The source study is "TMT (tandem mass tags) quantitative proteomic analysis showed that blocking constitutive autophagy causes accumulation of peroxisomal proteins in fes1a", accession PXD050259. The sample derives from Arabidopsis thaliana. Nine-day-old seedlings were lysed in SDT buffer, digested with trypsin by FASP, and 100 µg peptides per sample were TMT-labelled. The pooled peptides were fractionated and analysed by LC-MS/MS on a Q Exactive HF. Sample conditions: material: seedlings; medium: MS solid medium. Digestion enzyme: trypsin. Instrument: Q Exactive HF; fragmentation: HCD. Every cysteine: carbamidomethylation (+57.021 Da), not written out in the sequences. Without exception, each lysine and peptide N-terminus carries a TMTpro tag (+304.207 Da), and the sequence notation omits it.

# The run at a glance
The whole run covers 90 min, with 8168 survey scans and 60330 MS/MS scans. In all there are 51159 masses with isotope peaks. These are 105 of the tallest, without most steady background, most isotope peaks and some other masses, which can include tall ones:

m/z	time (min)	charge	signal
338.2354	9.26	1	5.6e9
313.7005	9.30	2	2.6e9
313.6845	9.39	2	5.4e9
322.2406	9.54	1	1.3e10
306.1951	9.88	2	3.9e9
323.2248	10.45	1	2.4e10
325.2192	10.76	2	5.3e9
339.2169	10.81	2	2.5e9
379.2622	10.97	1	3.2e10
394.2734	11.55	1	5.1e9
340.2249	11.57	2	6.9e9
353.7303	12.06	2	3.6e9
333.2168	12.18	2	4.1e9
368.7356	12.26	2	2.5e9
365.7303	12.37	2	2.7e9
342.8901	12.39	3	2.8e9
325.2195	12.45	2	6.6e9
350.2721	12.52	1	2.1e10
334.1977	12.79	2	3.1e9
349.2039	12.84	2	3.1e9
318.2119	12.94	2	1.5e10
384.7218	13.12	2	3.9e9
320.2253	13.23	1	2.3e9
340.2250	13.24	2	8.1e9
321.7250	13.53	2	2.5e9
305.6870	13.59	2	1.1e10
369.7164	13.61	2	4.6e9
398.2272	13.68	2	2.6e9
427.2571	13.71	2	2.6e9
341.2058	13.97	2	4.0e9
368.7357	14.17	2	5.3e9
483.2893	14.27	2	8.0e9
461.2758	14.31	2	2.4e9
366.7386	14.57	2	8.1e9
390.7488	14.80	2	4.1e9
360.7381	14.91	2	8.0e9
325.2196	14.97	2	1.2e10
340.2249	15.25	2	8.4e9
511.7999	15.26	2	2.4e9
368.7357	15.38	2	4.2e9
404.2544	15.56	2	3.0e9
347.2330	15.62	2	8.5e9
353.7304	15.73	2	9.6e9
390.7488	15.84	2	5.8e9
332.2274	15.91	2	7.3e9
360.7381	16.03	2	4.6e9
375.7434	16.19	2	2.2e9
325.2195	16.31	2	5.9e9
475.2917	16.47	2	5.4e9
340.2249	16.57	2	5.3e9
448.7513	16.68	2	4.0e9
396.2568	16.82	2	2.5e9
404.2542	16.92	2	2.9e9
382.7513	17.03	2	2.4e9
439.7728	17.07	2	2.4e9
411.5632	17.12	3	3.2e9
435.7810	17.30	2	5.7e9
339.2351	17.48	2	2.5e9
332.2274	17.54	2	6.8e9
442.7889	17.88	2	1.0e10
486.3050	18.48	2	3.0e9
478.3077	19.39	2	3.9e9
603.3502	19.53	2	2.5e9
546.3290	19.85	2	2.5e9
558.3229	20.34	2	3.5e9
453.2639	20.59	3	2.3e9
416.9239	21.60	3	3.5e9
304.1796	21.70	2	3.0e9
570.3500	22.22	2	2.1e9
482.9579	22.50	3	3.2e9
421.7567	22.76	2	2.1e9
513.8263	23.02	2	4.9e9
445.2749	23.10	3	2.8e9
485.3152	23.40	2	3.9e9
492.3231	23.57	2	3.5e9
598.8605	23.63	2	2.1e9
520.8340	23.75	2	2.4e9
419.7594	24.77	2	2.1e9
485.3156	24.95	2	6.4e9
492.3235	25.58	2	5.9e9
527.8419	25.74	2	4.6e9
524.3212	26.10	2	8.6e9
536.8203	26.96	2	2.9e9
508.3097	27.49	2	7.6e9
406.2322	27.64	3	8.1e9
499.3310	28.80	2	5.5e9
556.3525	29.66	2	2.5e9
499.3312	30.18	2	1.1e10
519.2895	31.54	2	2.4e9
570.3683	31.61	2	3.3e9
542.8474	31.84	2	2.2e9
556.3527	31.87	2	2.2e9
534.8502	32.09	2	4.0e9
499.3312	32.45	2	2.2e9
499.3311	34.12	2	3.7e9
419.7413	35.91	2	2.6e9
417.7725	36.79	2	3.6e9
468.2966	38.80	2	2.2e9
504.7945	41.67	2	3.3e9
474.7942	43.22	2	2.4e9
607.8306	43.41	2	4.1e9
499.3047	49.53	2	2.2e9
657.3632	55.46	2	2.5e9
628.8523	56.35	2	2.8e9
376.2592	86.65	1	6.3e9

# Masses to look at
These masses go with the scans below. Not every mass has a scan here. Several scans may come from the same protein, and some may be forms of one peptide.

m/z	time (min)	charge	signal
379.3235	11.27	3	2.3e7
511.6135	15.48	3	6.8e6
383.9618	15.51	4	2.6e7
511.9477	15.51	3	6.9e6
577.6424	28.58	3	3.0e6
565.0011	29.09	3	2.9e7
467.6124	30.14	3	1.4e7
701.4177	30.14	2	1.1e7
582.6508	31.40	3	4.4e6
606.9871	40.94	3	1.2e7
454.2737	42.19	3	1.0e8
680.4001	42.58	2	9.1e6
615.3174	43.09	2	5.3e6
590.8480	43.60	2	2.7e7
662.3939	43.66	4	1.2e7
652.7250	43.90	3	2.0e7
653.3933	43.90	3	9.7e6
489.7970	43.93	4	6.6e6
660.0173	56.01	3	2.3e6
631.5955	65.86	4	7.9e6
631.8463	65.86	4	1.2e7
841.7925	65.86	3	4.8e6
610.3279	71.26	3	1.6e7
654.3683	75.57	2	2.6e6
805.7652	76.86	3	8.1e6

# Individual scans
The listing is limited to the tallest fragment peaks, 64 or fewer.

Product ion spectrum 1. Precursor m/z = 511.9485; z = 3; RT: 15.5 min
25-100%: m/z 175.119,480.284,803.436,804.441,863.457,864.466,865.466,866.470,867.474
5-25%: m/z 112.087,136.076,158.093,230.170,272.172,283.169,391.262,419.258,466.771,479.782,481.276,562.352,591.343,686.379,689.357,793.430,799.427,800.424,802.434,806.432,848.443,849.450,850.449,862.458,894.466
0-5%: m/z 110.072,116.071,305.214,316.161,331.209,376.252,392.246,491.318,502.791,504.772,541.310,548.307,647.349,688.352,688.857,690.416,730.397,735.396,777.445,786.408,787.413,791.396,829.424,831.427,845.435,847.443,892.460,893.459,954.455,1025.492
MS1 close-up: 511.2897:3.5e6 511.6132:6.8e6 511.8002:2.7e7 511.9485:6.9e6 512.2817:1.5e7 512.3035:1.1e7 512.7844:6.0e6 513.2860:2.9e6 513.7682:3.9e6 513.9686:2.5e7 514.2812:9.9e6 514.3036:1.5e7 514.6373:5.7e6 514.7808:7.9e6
Labelled peaks: 175.12 = y_1 +R, 272.17 = y_2 +P, 283.17 = y_4++ +HR, 392.25 = b_1 +S, 491.32 = b_2 +V, 562.35 = b_3 +A, 158.09 = y_1-NH3, 548.31 = y_4-NH3, 791.40 = y_6-NH3, 954.46 = y_7-NH3, 1025.49 = y_8-NH3, 110.07 = immonium H, 112.09 = immonium R-NH3, 136.08 = immonium Y, 305.21 = whole tag
Assignment: SVAYNEHRPR picked at isotope +1 - very likely

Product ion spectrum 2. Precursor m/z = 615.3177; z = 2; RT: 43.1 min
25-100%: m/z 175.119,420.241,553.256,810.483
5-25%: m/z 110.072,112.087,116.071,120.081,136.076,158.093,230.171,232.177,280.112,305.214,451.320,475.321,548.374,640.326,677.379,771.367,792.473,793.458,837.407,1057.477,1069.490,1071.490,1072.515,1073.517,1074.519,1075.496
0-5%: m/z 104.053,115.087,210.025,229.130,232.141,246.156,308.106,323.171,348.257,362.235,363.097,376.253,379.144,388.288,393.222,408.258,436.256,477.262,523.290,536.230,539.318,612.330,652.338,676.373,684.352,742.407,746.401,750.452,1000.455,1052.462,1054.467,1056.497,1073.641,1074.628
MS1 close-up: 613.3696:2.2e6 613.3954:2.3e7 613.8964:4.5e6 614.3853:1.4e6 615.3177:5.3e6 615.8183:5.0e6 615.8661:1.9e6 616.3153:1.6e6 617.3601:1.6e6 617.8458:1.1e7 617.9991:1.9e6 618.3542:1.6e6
Labelled peaks: 175.12 = y_1 +R, 246.16 = y_2 +A, 393.22 = y_3 +F, 553.26 = y_4 +C, 362.24 = b_1 +G, 475.32 = b_2 +I, 677.38 = b_4 +SD, 837.41 = b_5 +C, 158.09 = y_1-NH3, 229.13 = y_2-NH3, 536.23 = y_4-NH3, 363.10 = internal SDC, 379.14 = internal CFA, 112.09 = immonium R-NH3, 120.08 = immonium F, 305.21 = whole tag
Assignment: GISDCFAR - near certain

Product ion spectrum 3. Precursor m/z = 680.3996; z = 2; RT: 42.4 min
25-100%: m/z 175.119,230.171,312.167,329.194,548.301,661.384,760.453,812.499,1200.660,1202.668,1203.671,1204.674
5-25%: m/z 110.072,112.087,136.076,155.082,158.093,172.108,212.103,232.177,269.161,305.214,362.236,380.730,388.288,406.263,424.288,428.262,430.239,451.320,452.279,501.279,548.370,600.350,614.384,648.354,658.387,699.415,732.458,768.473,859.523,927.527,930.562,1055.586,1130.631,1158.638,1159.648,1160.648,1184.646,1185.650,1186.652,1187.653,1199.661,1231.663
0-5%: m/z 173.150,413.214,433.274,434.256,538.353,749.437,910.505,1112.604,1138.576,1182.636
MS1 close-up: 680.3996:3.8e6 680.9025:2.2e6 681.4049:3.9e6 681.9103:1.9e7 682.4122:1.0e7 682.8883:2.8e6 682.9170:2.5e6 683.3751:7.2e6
Labelled peaks: 175.12 = y_1 +R, 329.19 = y_3 +PG, 430.24 = y_4 +T, 501.28 = y_5 +A, 600.35 = y_6 +V, 699.42 = y_7 +V, 812.50 = y_8 +I, 927.53 = y_9 +D, 362.24 = b_1 +G, 433.27 = b_2 +A, 548.30 = b_3 +D, 661.38 = b_4 +I, 760.45 = b_5 +V, 859.52 = b_6 +V, 930.56 = b_7 +A, 158.09 = y_1-NH3, 312.17 = y_3-NH3, 413.21 = y_4-NH3, 910.51 = y_9-NH3, 732.46 = a_5, 112.09 = immonium R-NH3, 305.21 = whole tag
Assignment: GADIVVATPGR - near certain

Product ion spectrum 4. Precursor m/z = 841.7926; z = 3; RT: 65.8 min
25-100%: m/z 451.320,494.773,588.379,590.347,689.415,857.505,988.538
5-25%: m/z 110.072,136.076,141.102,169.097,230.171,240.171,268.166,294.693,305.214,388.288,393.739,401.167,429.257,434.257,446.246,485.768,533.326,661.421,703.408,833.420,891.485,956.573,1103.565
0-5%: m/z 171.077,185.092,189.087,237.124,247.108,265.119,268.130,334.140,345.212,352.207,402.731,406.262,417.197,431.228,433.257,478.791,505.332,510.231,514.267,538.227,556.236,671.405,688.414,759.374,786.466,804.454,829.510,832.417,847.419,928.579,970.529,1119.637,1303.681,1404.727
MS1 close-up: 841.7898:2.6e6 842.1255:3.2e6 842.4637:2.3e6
Labelled peaks: 451.32 = y_1 +K, 588.38 = y_2 +H, 294.69 = y_2++, 703.41 = y_3 +D, 352.21 = y_3++, 804.45 = y_4 +T, 402.73 = y_4++, 891.49 = y_5 +S, 446.25 = y_5++, 988.54 = y_6 +P, 494.77 = y_6++, 1103.57 = y_7 +D, 1303.68 = y_9 +SL, 1404.73 = y_10 +T, 434.26 = b_1 +E, 533.33 = b_2 +V, 590.35 = b_3 +G, 689.42 = b_4 +V, 786.47 = b_5 +P, 857.51 = b_6 +A, 956.57 = b_7 +V, 1119.64 = b_8 +Y, 970.53 = y_6-H2O, 485.77 = y_6-H2O++, 671.41 = b_4-H2O, 406.26 = a_1, 505.33 = a_2, 661.42 = a_4, 829.51 = a_6, 928.58 = a_7, 141.10 = internal PA-CO, 169.10 = internal PA, 171.08 = internal TS-H2O, 185.09 = internal PS, 189.09 = internal TS, 237.12 = internal YT-CO, 247.11 = internal YT-H2O, 265.12 = internal YT, 268.17 = internal VPA, 401.17 = internal DPST, 417.20 = internal TSLD, 431.23 = internal PAVY, 538.23 = internal PSTDH, 110.07 = immonium H, 136.08 = immonium Y, 305.21 = whole tag
Assignment: EVGVPAVYTSLDPSTDHK - near certain

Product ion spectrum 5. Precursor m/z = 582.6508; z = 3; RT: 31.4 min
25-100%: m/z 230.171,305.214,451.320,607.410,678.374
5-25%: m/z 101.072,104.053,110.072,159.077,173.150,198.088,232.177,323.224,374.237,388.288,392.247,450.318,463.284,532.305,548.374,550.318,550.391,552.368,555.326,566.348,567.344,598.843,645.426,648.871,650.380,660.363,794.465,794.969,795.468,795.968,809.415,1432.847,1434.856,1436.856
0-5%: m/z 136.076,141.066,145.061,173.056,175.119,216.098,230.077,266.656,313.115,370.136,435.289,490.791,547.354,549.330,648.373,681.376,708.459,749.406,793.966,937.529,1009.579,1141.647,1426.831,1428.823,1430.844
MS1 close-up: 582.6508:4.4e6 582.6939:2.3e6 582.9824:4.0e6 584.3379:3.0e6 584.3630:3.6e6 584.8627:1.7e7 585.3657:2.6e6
Labelled peaks: 451.32 = y_1 +K, 550.39 = y_2 +V, 607.41 = y_3 +G, 708.46 = y_4 +T, 937.53 = y_7 +N[+0.9840]GG, 392.25 = b_1 +S, 463.28 = b_2 +A, 550.32 = b_3 +S, 678.37 = b_4 +Q, 809.42 = b_5 +M, 374.24 = y_5-H2O++, 532.31 = b_3-H2O, 660.36 = b_4-H2O, 435.29 = a_2, 650.38 = a_4, 141.07 = internal AS-H2O, 145.06 = internal N[+0.9840]G-CO, 159.08 = internal AS, 173.06 = internal N[+0.9840]G, 198.09 = internal SQ-H2O, 216.10 = internal SQ, 230.08 = internal N[+0.9840]GG, 101.07 = immonium Q, 104.05 = immonium M, 305.21 = whole tag
Assignment: SASQMN[+0.9840]GGTGVK - very likely

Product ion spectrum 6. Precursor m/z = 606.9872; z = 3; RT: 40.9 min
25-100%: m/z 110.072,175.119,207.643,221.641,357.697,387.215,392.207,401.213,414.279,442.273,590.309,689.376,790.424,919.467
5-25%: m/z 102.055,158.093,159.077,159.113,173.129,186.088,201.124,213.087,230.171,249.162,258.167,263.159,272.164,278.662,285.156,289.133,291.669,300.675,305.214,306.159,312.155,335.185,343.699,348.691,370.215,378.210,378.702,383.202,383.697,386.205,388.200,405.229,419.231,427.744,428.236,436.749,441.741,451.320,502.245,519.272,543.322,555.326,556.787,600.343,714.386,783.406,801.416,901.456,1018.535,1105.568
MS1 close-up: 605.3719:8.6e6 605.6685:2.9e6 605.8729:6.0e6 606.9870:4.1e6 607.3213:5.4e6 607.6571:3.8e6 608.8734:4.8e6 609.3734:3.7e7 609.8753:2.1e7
Labelled peaks: 175.12 = y_1 +R, 306.16 = y_2 +M, 405.23 = y_3 +V, 519.27 = y_4 +N, 590.31 = y_5 +A, 689.38 = y_6 +V, 790.42 = y_7 +T, 919.47 = y_8 +E, 1018.54 = y_9 +V, 1105.57 = y_10 +S, 442.27 = b_1 +H, 221.64 = b_1++, 543.32 = b_2 +T, 272.16 = b_2++, 600.34 = b_3 +G, 300.68 = b_3++, 714.39 = b_4 +N, 357.70 = b_4++, 801.42 = b_5 +S, 401.21 = b_5++, 158.09 = y_1-NH3, 289.13 = y_2-NH3, 387.22 = y_3-H2O, 388.20 = y_3-NH3, 502.25 = y_4-NH3, 901.46 = y_8-H2O, 263.16 = b_2-H2O++, 291.67 = b_3-H2O++, 348.69 = b_4-H2O++, 783.41 = b_5-H2O, 392.21 = b_5-H2O++, 441.74 = b_6-H2O++, 556.79 = b_8-H2O++, 414.28 = a_1, 159.08 = internal TG, 173.13 = internal TV-CO, 186.09 = internal AN, 201.12 = internal TV, 285.16 = internal VAN, 386.21 = internal TVAN, 102.06 = immonium E, 110.07 = immonium H, 305.21 = whole tag
Assignment: HTGNSVETVANVMR - near certain

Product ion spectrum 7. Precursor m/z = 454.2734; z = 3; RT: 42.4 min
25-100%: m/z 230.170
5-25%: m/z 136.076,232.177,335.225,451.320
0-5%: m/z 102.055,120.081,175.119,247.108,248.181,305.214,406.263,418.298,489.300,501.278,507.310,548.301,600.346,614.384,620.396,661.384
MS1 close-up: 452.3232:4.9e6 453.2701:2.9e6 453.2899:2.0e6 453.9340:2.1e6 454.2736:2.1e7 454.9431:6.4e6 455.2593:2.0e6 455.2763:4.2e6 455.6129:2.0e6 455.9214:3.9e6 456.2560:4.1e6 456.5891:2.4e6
Labelled peaks: 175.12 = y_1 +R, 501.28 = y_5, 600.35 = y_6 +V, 548.30 = b_3 +GAD, 661.38 = b_4 +I, 305.21 = whole tag
Assignment: GADIVVATPGR picked at isotope +1 - very likely

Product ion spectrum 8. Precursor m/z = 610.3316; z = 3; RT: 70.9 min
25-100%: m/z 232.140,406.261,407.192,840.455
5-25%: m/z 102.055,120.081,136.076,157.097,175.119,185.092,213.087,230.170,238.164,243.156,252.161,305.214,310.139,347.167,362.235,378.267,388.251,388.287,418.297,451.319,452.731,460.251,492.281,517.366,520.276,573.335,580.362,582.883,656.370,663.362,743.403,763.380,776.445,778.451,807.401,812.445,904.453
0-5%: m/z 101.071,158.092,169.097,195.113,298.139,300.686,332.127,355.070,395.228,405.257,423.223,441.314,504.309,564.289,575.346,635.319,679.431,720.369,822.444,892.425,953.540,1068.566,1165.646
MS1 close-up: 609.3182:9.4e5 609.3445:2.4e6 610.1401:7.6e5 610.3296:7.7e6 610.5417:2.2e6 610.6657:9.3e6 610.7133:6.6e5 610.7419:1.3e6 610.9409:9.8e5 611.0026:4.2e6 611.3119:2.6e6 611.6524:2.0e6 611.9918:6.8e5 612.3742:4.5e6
Labelled peaks: 175.12 = y_1 +R, 232.14 = y_2 +G, 347.17 = y_3 +D, 460.25 = y_4 +L, 573.34 = y_5 +L, 720.37 = y_6 +M[+15.9949], 807.40 = y_7 +S, 904.45 = y_8 +P, 452.73 = y_8++, 406.26 = b_1 +T, 812.45 = b_5, 158.09 = y_1-NH3, 656.37 = y_6-CH4SO, 743.40 = y_7-CH4SO, 840.46 = y_8-CH4SO, 953.54 = y_9-CH4SO, 1068.57 = y_10-CH4SO, 378.27 = a_1, 310.14 = internal PPD, 332.13 = internal PSM[+15.9949], 407.19 = internal PPPD, 423.22 = internal PPDL, 520.28 = internal PPPDL, 305.21 = whole tag
Assignment: TPPPDLPSM[+15.9949]LLDGR - near certain

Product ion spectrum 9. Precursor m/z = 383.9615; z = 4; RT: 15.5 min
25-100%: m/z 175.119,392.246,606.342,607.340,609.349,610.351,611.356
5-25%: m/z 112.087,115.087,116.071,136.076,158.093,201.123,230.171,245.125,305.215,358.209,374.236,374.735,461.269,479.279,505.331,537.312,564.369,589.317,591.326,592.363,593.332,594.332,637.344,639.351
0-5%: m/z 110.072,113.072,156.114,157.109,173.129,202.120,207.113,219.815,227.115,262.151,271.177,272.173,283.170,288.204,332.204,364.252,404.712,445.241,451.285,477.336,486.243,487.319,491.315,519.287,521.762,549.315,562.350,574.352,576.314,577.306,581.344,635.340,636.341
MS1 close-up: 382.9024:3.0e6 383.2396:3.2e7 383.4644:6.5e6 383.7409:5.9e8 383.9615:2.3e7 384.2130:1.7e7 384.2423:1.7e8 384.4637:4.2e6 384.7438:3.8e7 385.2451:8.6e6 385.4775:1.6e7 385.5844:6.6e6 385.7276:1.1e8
Labelled peaks: 175.12 = y_1 +R, 272.17 = y_2 +P, 283.17 = y_4++ +HR, 404.71 = y_6++ +NE, 486.24 = y_7++ +Y, 521.76 = y_8++ +A, 392.25 = b_1 +S, 491.32 = b_2 +V, 562.35 = b_3 +A, 157.11 = y_1-H2O, 158.09 = y_1-NH3, 364.25 = a_1, 110.07 = immonium H, 112.09 = immonium R-NH3, 136.08 = immonium Y, 305.22 = whole tag
Assignment: SVAYNEHRPR - near certain

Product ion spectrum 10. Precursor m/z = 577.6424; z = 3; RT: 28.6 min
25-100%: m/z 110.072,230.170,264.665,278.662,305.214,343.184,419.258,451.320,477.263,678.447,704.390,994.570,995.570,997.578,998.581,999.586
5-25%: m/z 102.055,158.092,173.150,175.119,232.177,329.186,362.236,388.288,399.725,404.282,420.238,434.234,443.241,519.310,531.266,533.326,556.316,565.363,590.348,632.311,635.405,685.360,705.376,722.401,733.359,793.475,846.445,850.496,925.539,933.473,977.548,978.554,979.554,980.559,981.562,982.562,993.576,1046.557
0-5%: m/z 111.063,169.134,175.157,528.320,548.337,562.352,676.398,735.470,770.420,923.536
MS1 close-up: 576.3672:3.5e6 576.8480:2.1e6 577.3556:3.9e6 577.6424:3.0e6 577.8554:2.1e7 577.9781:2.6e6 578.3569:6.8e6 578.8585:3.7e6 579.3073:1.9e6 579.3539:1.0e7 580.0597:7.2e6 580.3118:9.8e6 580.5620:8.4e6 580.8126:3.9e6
Labelled peaks: 175.12 = y_1 +R, 531.27 = y_6, 632.31 = y_7 +T, 733.36 = y_8 +T, 846.45 = y_9 +L, 933.47 = y_10 +S, 1046.56 = y_11 +L, 362.24 = b_1 +G, 419.26 = b_2 +G, 556.32 = b_3 +H, 278.66 = b_3++, 685.36 = b_4 +E, 343.18 = b_4++, 399.73 = b_5++ +L, 443.24 = b_6++ +S, 158.09 = y_1-NH3, 434.23 = b_6-H2O++, 528.32 = a_3, 102.06 = immonium E, 110.07 = immonium H, 305.21 = whole tag
Assignment: GGHELSLTTGNAGGR - near certain

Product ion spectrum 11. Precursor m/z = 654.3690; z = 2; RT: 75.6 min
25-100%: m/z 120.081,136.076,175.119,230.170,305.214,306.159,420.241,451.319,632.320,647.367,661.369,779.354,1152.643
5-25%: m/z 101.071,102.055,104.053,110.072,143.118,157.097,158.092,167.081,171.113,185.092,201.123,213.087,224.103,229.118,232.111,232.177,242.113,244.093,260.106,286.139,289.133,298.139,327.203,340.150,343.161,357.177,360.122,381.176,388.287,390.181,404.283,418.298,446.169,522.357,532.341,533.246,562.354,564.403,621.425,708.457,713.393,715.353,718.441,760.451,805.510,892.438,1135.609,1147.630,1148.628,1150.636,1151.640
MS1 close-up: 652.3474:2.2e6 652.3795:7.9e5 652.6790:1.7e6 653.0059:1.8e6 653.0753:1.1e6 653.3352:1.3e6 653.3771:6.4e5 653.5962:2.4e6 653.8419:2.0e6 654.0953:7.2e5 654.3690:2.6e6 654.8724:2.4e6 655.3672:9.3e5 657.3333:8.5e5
Labelled peaks: 175.12 = y_1 +R, 306.16 = y_2 +M, 661.37 = y_5 +ILE, 418.30 = b_1 +L, 532.34 = b_2 +N, 647.37 = b_3 +D, 760.45 = b_4 +I, 158.09 = y_1-NH3, 289.13 = y_2-NH3, 102.06 = immonium E, 104.05 = immonium M, 305.21 = whole tag
Assignment: LNDILEMR - near certain

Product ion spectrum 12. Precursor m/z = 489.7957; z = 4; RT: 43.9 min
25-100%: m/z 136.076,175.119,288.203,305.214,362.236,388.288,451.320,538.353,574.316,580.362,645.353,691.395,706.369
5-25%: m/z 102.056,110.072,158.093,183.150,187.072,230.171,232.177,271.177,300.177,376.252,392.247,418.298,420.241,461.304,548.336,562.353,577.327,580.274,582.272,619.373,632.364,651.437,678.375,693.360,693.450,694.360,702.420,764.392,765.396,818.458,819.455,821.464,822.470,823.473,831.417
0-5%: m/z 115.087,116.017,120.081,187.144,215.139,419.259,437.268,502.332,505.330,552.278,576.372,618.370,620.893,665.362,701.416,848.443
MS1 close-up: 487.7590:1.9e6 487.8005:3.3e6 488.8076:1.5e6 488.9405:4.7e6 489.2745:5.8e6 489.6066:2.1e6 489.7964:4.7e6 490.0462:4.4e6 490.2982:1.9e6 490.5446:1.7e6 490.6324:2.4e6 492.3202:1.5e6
Labelled peaks: 451.32 = y_1 +K, 580.36 = y_2 +E, 693.45 = y_3 +L, 620.89 = y_5++ +DK, 362.24 = b_1 +G, 574.32 = b_3 +PD, 645.35 = b_4 +A, 831.42 = b_6 +AD, 632.36 = b_7++ +K, 562.35 = y_2-H2O, 619.37 = internal ADK, 102.06 = immonium E, 305.21 = whole tag
Assignment: GPDAADKLEK - near certain

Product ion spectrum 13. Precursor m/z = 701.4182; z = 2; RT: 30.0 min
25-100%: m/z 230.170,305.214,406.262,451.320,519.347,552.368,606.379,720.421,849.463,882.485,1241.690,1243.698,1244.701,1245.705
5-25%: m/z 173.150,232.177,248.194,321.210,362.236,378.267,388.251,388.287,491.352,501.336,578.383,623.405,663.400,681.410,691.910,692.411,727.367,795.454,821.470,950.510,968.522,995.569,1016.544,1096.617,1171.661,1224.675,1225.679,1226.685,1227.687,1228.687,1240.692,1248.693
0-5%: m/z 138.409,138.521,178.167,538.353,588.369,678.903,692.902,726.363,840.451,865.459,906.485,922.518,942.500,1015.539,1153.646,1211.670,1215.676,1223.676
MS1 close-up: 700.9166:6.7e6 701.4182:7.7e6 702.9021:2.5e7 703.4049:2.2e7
Labelled peaks: 451.32 = y_1 +K, 552.37 = y_2 +T, 681.41 = y_3 +E, 795.45 = y_4 +N, 882.49 = y_5 +S, 995.57 = y_6 +L, 406.26 = b_1 +T, 519.35 = b_2 +L, 606.38 = b_3 +S, 720.42 = b_4 +N, 849.46 = b_5 +E, 950.51 = b_6 +T, 663.40 = y_3-H2O, 865.46 = y_5-NH3, 501.34 = b_2-H2O, 588.37 = b_3-H2O, 378.27 = a_1, 491.35 = a_2, 578.38 = a_3, 821.47 = a_5, 922.52 = a_6, 691.91 = precursor-H2O++, 305.21 = whole tag, 692.41 = precursor-H2O++ 13C
Assignment: TLSNETK picked at isotope +1 - near certain

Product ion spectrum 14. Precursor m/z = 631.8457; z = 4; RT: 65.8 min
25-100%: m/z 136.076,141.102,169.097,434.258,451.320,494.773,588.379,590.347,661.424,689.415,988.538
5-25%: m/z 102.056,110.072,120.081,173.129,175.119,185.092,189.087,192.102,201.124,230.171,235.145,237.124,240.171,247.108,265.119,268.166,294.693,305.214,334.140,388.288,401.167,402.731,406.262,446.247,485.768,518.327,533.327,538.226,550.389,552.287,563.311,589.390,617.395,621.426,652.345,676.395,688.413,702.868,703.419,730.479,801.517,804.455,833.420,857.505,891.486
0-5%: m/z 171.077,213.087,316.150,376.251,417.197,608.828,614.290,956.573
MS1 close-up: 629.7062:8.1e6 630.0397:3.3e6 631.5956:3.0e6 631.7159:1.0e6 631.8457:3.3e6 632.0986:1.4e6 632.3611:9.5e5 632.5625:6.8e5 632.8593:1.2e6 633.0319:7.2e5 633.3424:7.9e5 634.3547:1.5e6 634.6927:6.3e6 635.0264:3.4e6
Labelled peaks: 451.32 = y_1 +K, 588.38 = y_2 +H, 294.69 = y_2++, 804.46 = y_4 +TD, 402.73 = y_4++, 891.49 = y_5 +S, 446.25 = y_5++, 988.54 = y_6 +P, 494.77 = y_6++, 552.29 = y_7++ +D, 608.83 = y_8++ +L, 652.35 = y_9++ +S, 702.87 = y_10++ +T, 434.26 = b_1 +E, 533.33 = b_2 +V, 590.35 = b_3 +G, 689.42 = b_4 +V, 857.51 = b_6 +PA, 956.57 = b_7 +V, 485.77 = y_6-H2O++, 406.26 = a_1, 661.42 = a_4, 141.10 = internal PA-CO, 169.10 = internal PA, 171.08 = internal TS-H2O, 173.13 = internal SL-CO, 185.09 = internal PS, 189.09 = internal TS, 201.12 = internal SL, 213.09 = internal DP, 237.12 = internal YT-CO, 247.11 = internal YT-H2O, 265.12 = internal YT, 268.17 = internal VPA, 316.15 = internal SLD, 401.17 = internal DPST, 417.20 = internal TSLD, 538.23 = internal PSTDH, 102.06 = immonium E, 110.07 = immonium H, 136.08 = immonium Y, 305.21 = whole tag
Assignment: EVGVPAVYTSLDPSTDHK picked at isotope +1 - near certain

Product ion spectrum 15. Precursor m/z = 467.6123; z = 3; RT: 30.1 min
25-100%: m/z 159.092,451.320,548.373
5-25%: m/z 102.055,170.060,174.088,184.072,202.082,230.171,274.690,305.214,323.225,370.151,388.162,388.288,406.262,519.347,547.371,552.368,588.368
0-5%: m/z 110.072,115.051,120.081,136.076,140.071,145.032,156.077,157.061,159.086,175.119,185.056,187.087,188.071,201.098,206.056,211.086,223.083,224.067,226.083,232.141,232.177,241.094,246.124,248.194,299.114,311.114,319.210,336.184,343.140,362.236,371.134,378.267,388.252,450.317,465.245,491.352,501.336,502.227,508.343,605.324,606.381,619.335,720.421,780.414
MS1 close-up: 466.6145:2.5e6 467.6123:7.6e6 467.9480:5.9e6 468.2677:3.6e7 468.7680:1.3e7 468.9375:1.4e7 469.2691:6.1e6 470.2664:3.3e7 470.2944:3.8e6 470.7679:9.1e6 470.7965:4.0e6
Labelled peaks: 451.32 = y_1 +K, 552.37 = y_2 +T, 406.26 = b_1 +T, 519.35 = b_2 +L, 606.38 = b_3 +S, 720.42 = b_4 +N, 501.34 = b_2-H2O, 588.37 = b_3-H2O, 378.27 = a_1, 491.35 = a_2, 102.06 = immonium E, 305.21 = whole tag
Assignment: TLSNETK - very likely

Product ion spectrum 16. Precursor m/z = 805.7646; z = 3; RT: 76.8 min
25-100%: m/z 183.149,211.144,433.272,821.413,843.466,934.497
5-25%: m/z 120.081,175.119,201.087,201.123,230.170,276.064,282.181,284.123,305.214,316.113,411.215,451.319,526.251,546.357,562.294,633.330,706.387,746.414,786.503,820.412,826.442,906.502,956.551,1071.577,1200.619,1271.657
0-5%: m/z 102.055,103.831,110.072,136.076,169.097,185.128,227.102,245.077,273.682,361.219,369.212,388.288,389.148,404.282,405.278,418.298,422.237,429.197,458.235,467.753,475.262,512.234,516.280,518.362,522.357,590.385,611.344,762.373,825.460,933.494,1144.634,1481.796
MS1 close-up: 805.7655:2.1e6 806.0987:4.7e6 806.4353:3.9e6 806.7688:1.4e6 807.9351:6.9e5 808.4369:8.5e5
Labelled peaks: 175.12 = y_1 +R, 361.22 = y_3 +SV, 475.26 = y_4 +N, 562.29 = y_5 +S, 633.33 = y_6 +A, 746.41 = y_7 +I, 843.47 = y_8 +P, 422.24 = y_8++, 956.55 = y_9 +I, 1071.58 = y_10 +D, 1200.62 = y_11 +E, 1271.66 = y_12 +A, 1481.80 = y_14 +PL, 433.27 = b_1 +Q, 546.36 = b_2 +L, 706.39 = b_3 +C, 821.41 = b_4 +D, 934.50 = b_5 +L, 1144.63 = b_7 +PL, 458.24 = y_4-NH3, 825.46 = y_8-H2O, 826.44 = y_8-NH3, 405.28 = a_1, 518.36 = a_2, 906.50 = a_5, 183.15 = internal LP-CO, 185.13 = internal LA, 201.09 = internal AE, 211.14 = internal LP, 245.08 = internal ED, 276.06 = internal CD, 282.18 = internal PLA, 316.11 = internal AED, 369.21 = internal PIAS, 389.15 = internal LCD, 429.20 = internal LAED, 526.25 = internal PLAED, 102.06 = immonium E, 305.21 = whole tag
Assignment: QLCDLPLAEDIPIASNSVR - near certain

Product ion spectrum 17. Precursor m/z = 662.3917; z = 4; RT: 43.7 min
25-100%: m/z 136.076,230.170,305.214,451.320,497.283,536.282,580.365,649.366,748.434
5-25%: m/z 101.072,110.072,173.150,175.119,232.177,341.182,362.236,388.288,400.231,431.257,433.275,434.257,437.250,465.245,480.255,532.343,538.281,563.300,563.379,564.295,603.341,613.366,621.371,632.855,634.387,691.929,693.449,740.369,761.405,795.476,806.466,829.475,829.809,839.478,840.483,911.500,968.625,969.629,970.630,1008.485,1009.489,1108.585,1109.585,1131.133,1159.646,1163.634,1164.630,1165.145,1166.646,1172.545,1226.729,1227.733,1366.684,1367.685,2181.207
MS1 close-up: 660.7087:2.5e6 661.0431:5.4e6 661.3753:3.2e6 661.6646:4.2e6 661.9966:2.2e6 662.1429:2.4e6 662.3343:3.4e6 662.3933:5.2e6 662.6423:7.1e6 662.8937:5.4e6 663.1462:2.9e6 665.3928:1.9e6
Against scan 12, this peptide measures about 690.38 Da heavier. Shared peaks include scan 12's y_1, y_2 and y_3.
Labelled peaks: 451.32 = y_1 +K, 580.37 = y_2 +E, 693.45 = y_3 +L, 563.38 = y_4++ +K, 691.93 = y_7++ +AAD, 434.26 = b_1 +E, 563.30 = b_2 +E, 632.86 = b_6++, 761.41 = b_9++ +AAD, 305.21 = whole tag
Assignment: EEKGPDAADKLEK - near certain

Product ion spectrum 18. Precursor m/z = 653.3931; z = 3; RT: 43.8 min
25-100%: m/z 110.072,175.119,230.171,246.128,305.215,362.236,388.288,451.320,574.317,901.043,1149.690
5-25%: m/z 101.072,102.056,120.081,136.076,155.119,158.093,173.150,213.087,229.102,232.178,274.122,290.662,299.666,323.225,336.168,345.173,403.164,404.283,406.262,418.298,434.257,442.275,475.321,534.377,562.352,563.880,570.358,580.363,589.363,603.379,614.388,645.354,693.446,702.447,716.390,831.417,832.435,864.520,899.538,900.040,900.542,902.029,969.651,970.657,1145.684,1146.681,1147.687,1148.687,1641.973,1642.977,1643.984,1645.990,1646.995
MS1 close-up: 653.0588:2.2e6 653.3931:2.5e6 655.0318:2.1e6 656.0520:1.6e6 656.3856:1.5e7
Labelled peaks: 451.32 = y_1 +K, 580.36 = y_2 +E, 693.45 = y_3 +L, 362.24 = b_1 +G, 574.32 = b_3 +PD, 645.35 = b_4 +A, 716.39 = b_5 +A, 831.42 = b_6 +D, 562.35 = y_2-H2O, 102.06 = immonium E, 305.22 = whole tag
Assignment: GPDAADKLEK picked at isotope +2 - near certain

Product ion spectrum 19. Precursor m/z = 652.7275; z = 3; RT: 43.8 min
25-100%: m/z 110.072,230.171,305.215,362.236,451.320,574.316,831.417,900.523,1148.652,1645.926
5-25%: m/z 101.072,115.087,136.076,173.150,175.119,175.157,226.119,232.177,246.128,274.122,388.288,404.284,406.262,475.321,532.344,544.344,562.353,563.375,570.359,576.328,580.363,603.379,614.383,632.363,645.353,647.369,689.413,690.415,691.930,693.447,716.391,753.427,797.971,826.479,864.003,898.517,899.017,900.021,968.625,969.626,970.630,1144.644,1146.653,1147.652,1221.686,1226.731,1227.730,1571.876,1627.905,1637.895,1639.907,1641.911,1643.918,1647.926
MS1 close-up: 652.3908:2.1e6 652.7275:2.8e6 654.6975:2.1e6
Same neutral mass as scan 12, in a different charge state and at about the same time. The peaks in common include that scan's b_1, b_3, b_4, b_6, b_7++, y_1, y_2 and y_3.
Labelled peaks: 451.32 = y_1 +K, 580.36 = y_2 +E, 693.45 = y_3 +L, 563.38 = y_4++ +K, 691.93 = y_7++ +AAD, 797.97 = y_9++ +PD, 362.24 = b_1 +G, 574.32 = b_3 +PD, 645.35 = b_4 +A, 716.39 = b_5 +A, 831.42 = b_6 +D, 632.36 = b_7++ +K, 753.43 = b_9++ +LE, 562.35 = y_2-H2O, 690.42 = internal AADK, 305.22 = whole tag
Assignment: GPDAADKLEK - near certain

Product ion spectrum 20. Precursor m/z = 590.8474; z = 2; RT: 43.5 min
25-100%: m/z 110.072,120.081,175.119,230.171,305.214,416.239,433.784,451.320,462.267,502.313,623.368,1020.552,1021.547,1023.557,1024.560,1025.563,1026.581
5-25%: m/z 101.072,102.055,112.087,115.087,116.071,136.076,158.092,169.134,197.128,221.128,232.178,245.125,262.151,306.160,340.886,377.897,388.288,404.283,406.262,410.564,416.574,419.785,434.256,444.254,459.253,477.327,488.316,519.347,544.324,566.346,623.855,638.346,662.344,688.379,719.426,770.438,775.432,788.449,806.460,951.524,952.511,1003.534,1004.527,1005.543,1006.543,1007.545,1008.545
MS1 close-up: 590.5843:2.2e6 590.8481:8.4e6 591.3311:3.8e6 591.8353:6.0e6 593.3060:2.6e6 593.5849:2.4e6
Labelled peaks: 175.12 = y_1 +R, 262.15 = y_2 +S, 462.27 = y_4 +SL, 662.34 = y_6 +AE, 775.43 = y_7 +L, 406.26 = b_1 +T, 519.35 = b_2 +L, 719.43 = b_4 +AE, 806.46 = b_5 +S, 158.09 = y_1-NH3, 245.13 = y_2-NH3, 444.25 = y_4-H2O, 788.45 = b_5-H2O, 102.06 = immonium E, 112.09 = immonium R-NH3, 305.21 = whole tag
Assignment: TLAESLSR - near certain

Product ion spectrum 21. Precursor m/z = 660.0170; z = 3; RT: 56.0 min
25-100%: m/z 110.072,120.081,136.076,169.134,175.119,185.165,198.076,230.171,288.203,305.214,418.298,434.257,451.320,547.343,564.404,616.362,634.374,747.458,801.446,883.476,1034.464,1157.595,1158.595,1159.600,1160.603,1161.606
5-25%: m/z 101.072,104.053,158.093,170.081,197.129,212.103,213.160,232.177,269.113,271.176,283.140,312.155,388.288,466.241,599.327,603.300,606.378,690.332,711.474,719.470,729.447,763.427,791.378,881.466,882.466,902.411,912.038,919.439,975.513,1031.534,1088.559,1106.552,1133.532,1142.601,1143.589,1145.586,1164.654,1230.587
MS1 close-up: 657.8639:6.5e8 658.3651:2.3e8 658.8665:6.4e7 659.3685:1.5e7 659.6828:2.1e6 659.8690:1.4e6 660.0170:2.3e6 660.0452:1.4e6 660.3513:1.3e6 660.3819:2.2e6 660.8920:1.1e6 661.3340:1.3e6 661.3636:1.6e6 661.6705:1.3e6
Labelled peaks: 175.12 = y_1 +R, 466.24 = y_4 +SFG, 603.30 = y_5 +H, 690.33 = y_6 +S, 791.38 = y_7 +T, 919.44 = y_8 +Q, 1034.46 = y_9 +D, 1133.53 = y_10 +V, 1230.59 = y_11 +P, 434.26 = b_1 +E, 547.34 = b_2 +L, 634.37 = b_3 +S, 747.46 = b_4 +I, 158.09 = y_1-NH3, 902.41 = y_8-NH3, 616.36 = b_3-H2O, 729.45 = b_4-H2O, 606.38 = a_3, 312.16 = internal PVD, 101.07 = immonium Q, 110.07 = immonium H, 120.08 = immonium F, 305.21 = whole tag
Assignment: ELSIPVDQTSHSFGR picked at isotope +1 - near certain

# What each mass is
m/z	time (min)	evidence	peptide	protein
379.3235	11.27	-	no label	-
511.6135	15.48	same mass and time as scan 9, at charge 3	SVAYNEHRPR	CLPR3
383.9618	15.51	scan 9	SVAYNEHRPR	CLPR3
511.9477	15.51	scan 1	SVAYNEHRPR picked at isotope +1	CLPR3
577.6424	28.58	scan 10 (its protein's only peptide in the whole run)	GGHELSLTTGNAGGR	CSD2 (rests on one peptide)
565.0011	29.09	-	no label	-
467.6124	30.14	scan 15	TLSNETK	GEP
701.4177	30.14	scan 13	TLSNETK picked at isotope +1	GEP
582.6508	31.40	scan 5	SASQMN[+0.9840]GGTGVK	GET3B
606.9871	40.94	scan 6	HTGNSVETVANVMR	CLPR3
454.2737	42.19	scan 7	GADIVVATPGR picked at isotope +1	RH14 (or a close relative)
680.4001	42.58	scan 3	GADIVVATPGR	RH14 (or a close relative)
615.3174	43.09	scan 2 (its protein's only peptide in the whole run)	GISDCFAR	AAC3 (rests on one peptide)
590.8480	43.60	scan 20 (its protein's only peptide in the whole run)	TLAESLSR	CCP1 (rests on one peptide)
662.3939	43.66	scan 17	EEKGPDAADKLEK	GET3B
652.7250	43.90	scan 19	GPDAADKLEK	GET3B
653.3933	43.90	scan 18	GPDAADKLEK picked at isotope +2	GET3B
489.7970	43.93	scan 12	GPDAADKLEK	GET3B
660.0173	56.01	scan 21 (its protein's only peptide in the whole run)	ELSIPVDQTSHSFGR picked at isotope +1	M3KE1 (rests on one peptide)
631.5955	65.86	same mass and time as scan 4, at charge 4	EVGVPAVYTSLDPSTDHK	GEP
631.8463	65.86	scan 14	EVGVPAVYTSLDPSTDHK picked at isotope +1	GEP
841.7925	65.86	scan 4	EVGVPAVYTSLDPSTDHK	GEP
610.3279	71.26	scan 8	TPPPDLPSM[+15.9949]LLDGR	CLPR3
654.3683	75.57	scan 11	LNDILEMR	RH14
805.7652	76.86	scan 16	QLCDLPLAEDIPIASNSVR	GEP

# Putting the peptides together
- Scans 1, 6, 8 and 9: 3 peptides of ATP-dependent Clp protease proteolytic subunit-related protein 3, chloroplastic (CLPR3, Q8L770). These scans cover residues 107-130 and 270-283 of its 330 residues.
- Scans 3, 7 and 11: 2 peptides of DEAD-box ATP-dependent RNA helicase 14 (RH14, Q8H136). These scans cover residues 280-298 of its 619 residues. 1 of the peptides could also come from a close relative.
- Scans 4, 13, 14, 15 and 16: 3 peptides of Probable glutamyl endopeptidase, chloroplastic (GEP, Q8VZF3). These scans cover residues 295-301, 341-358 and 394-412 of its 960 residues.
- Scans 5, 12, 17, 18 and 19: 3 peptides of ATPase GET3B (GET3B, A1L4Y1). These scans cover residues 168-179 and 282-294 of its 411 residues.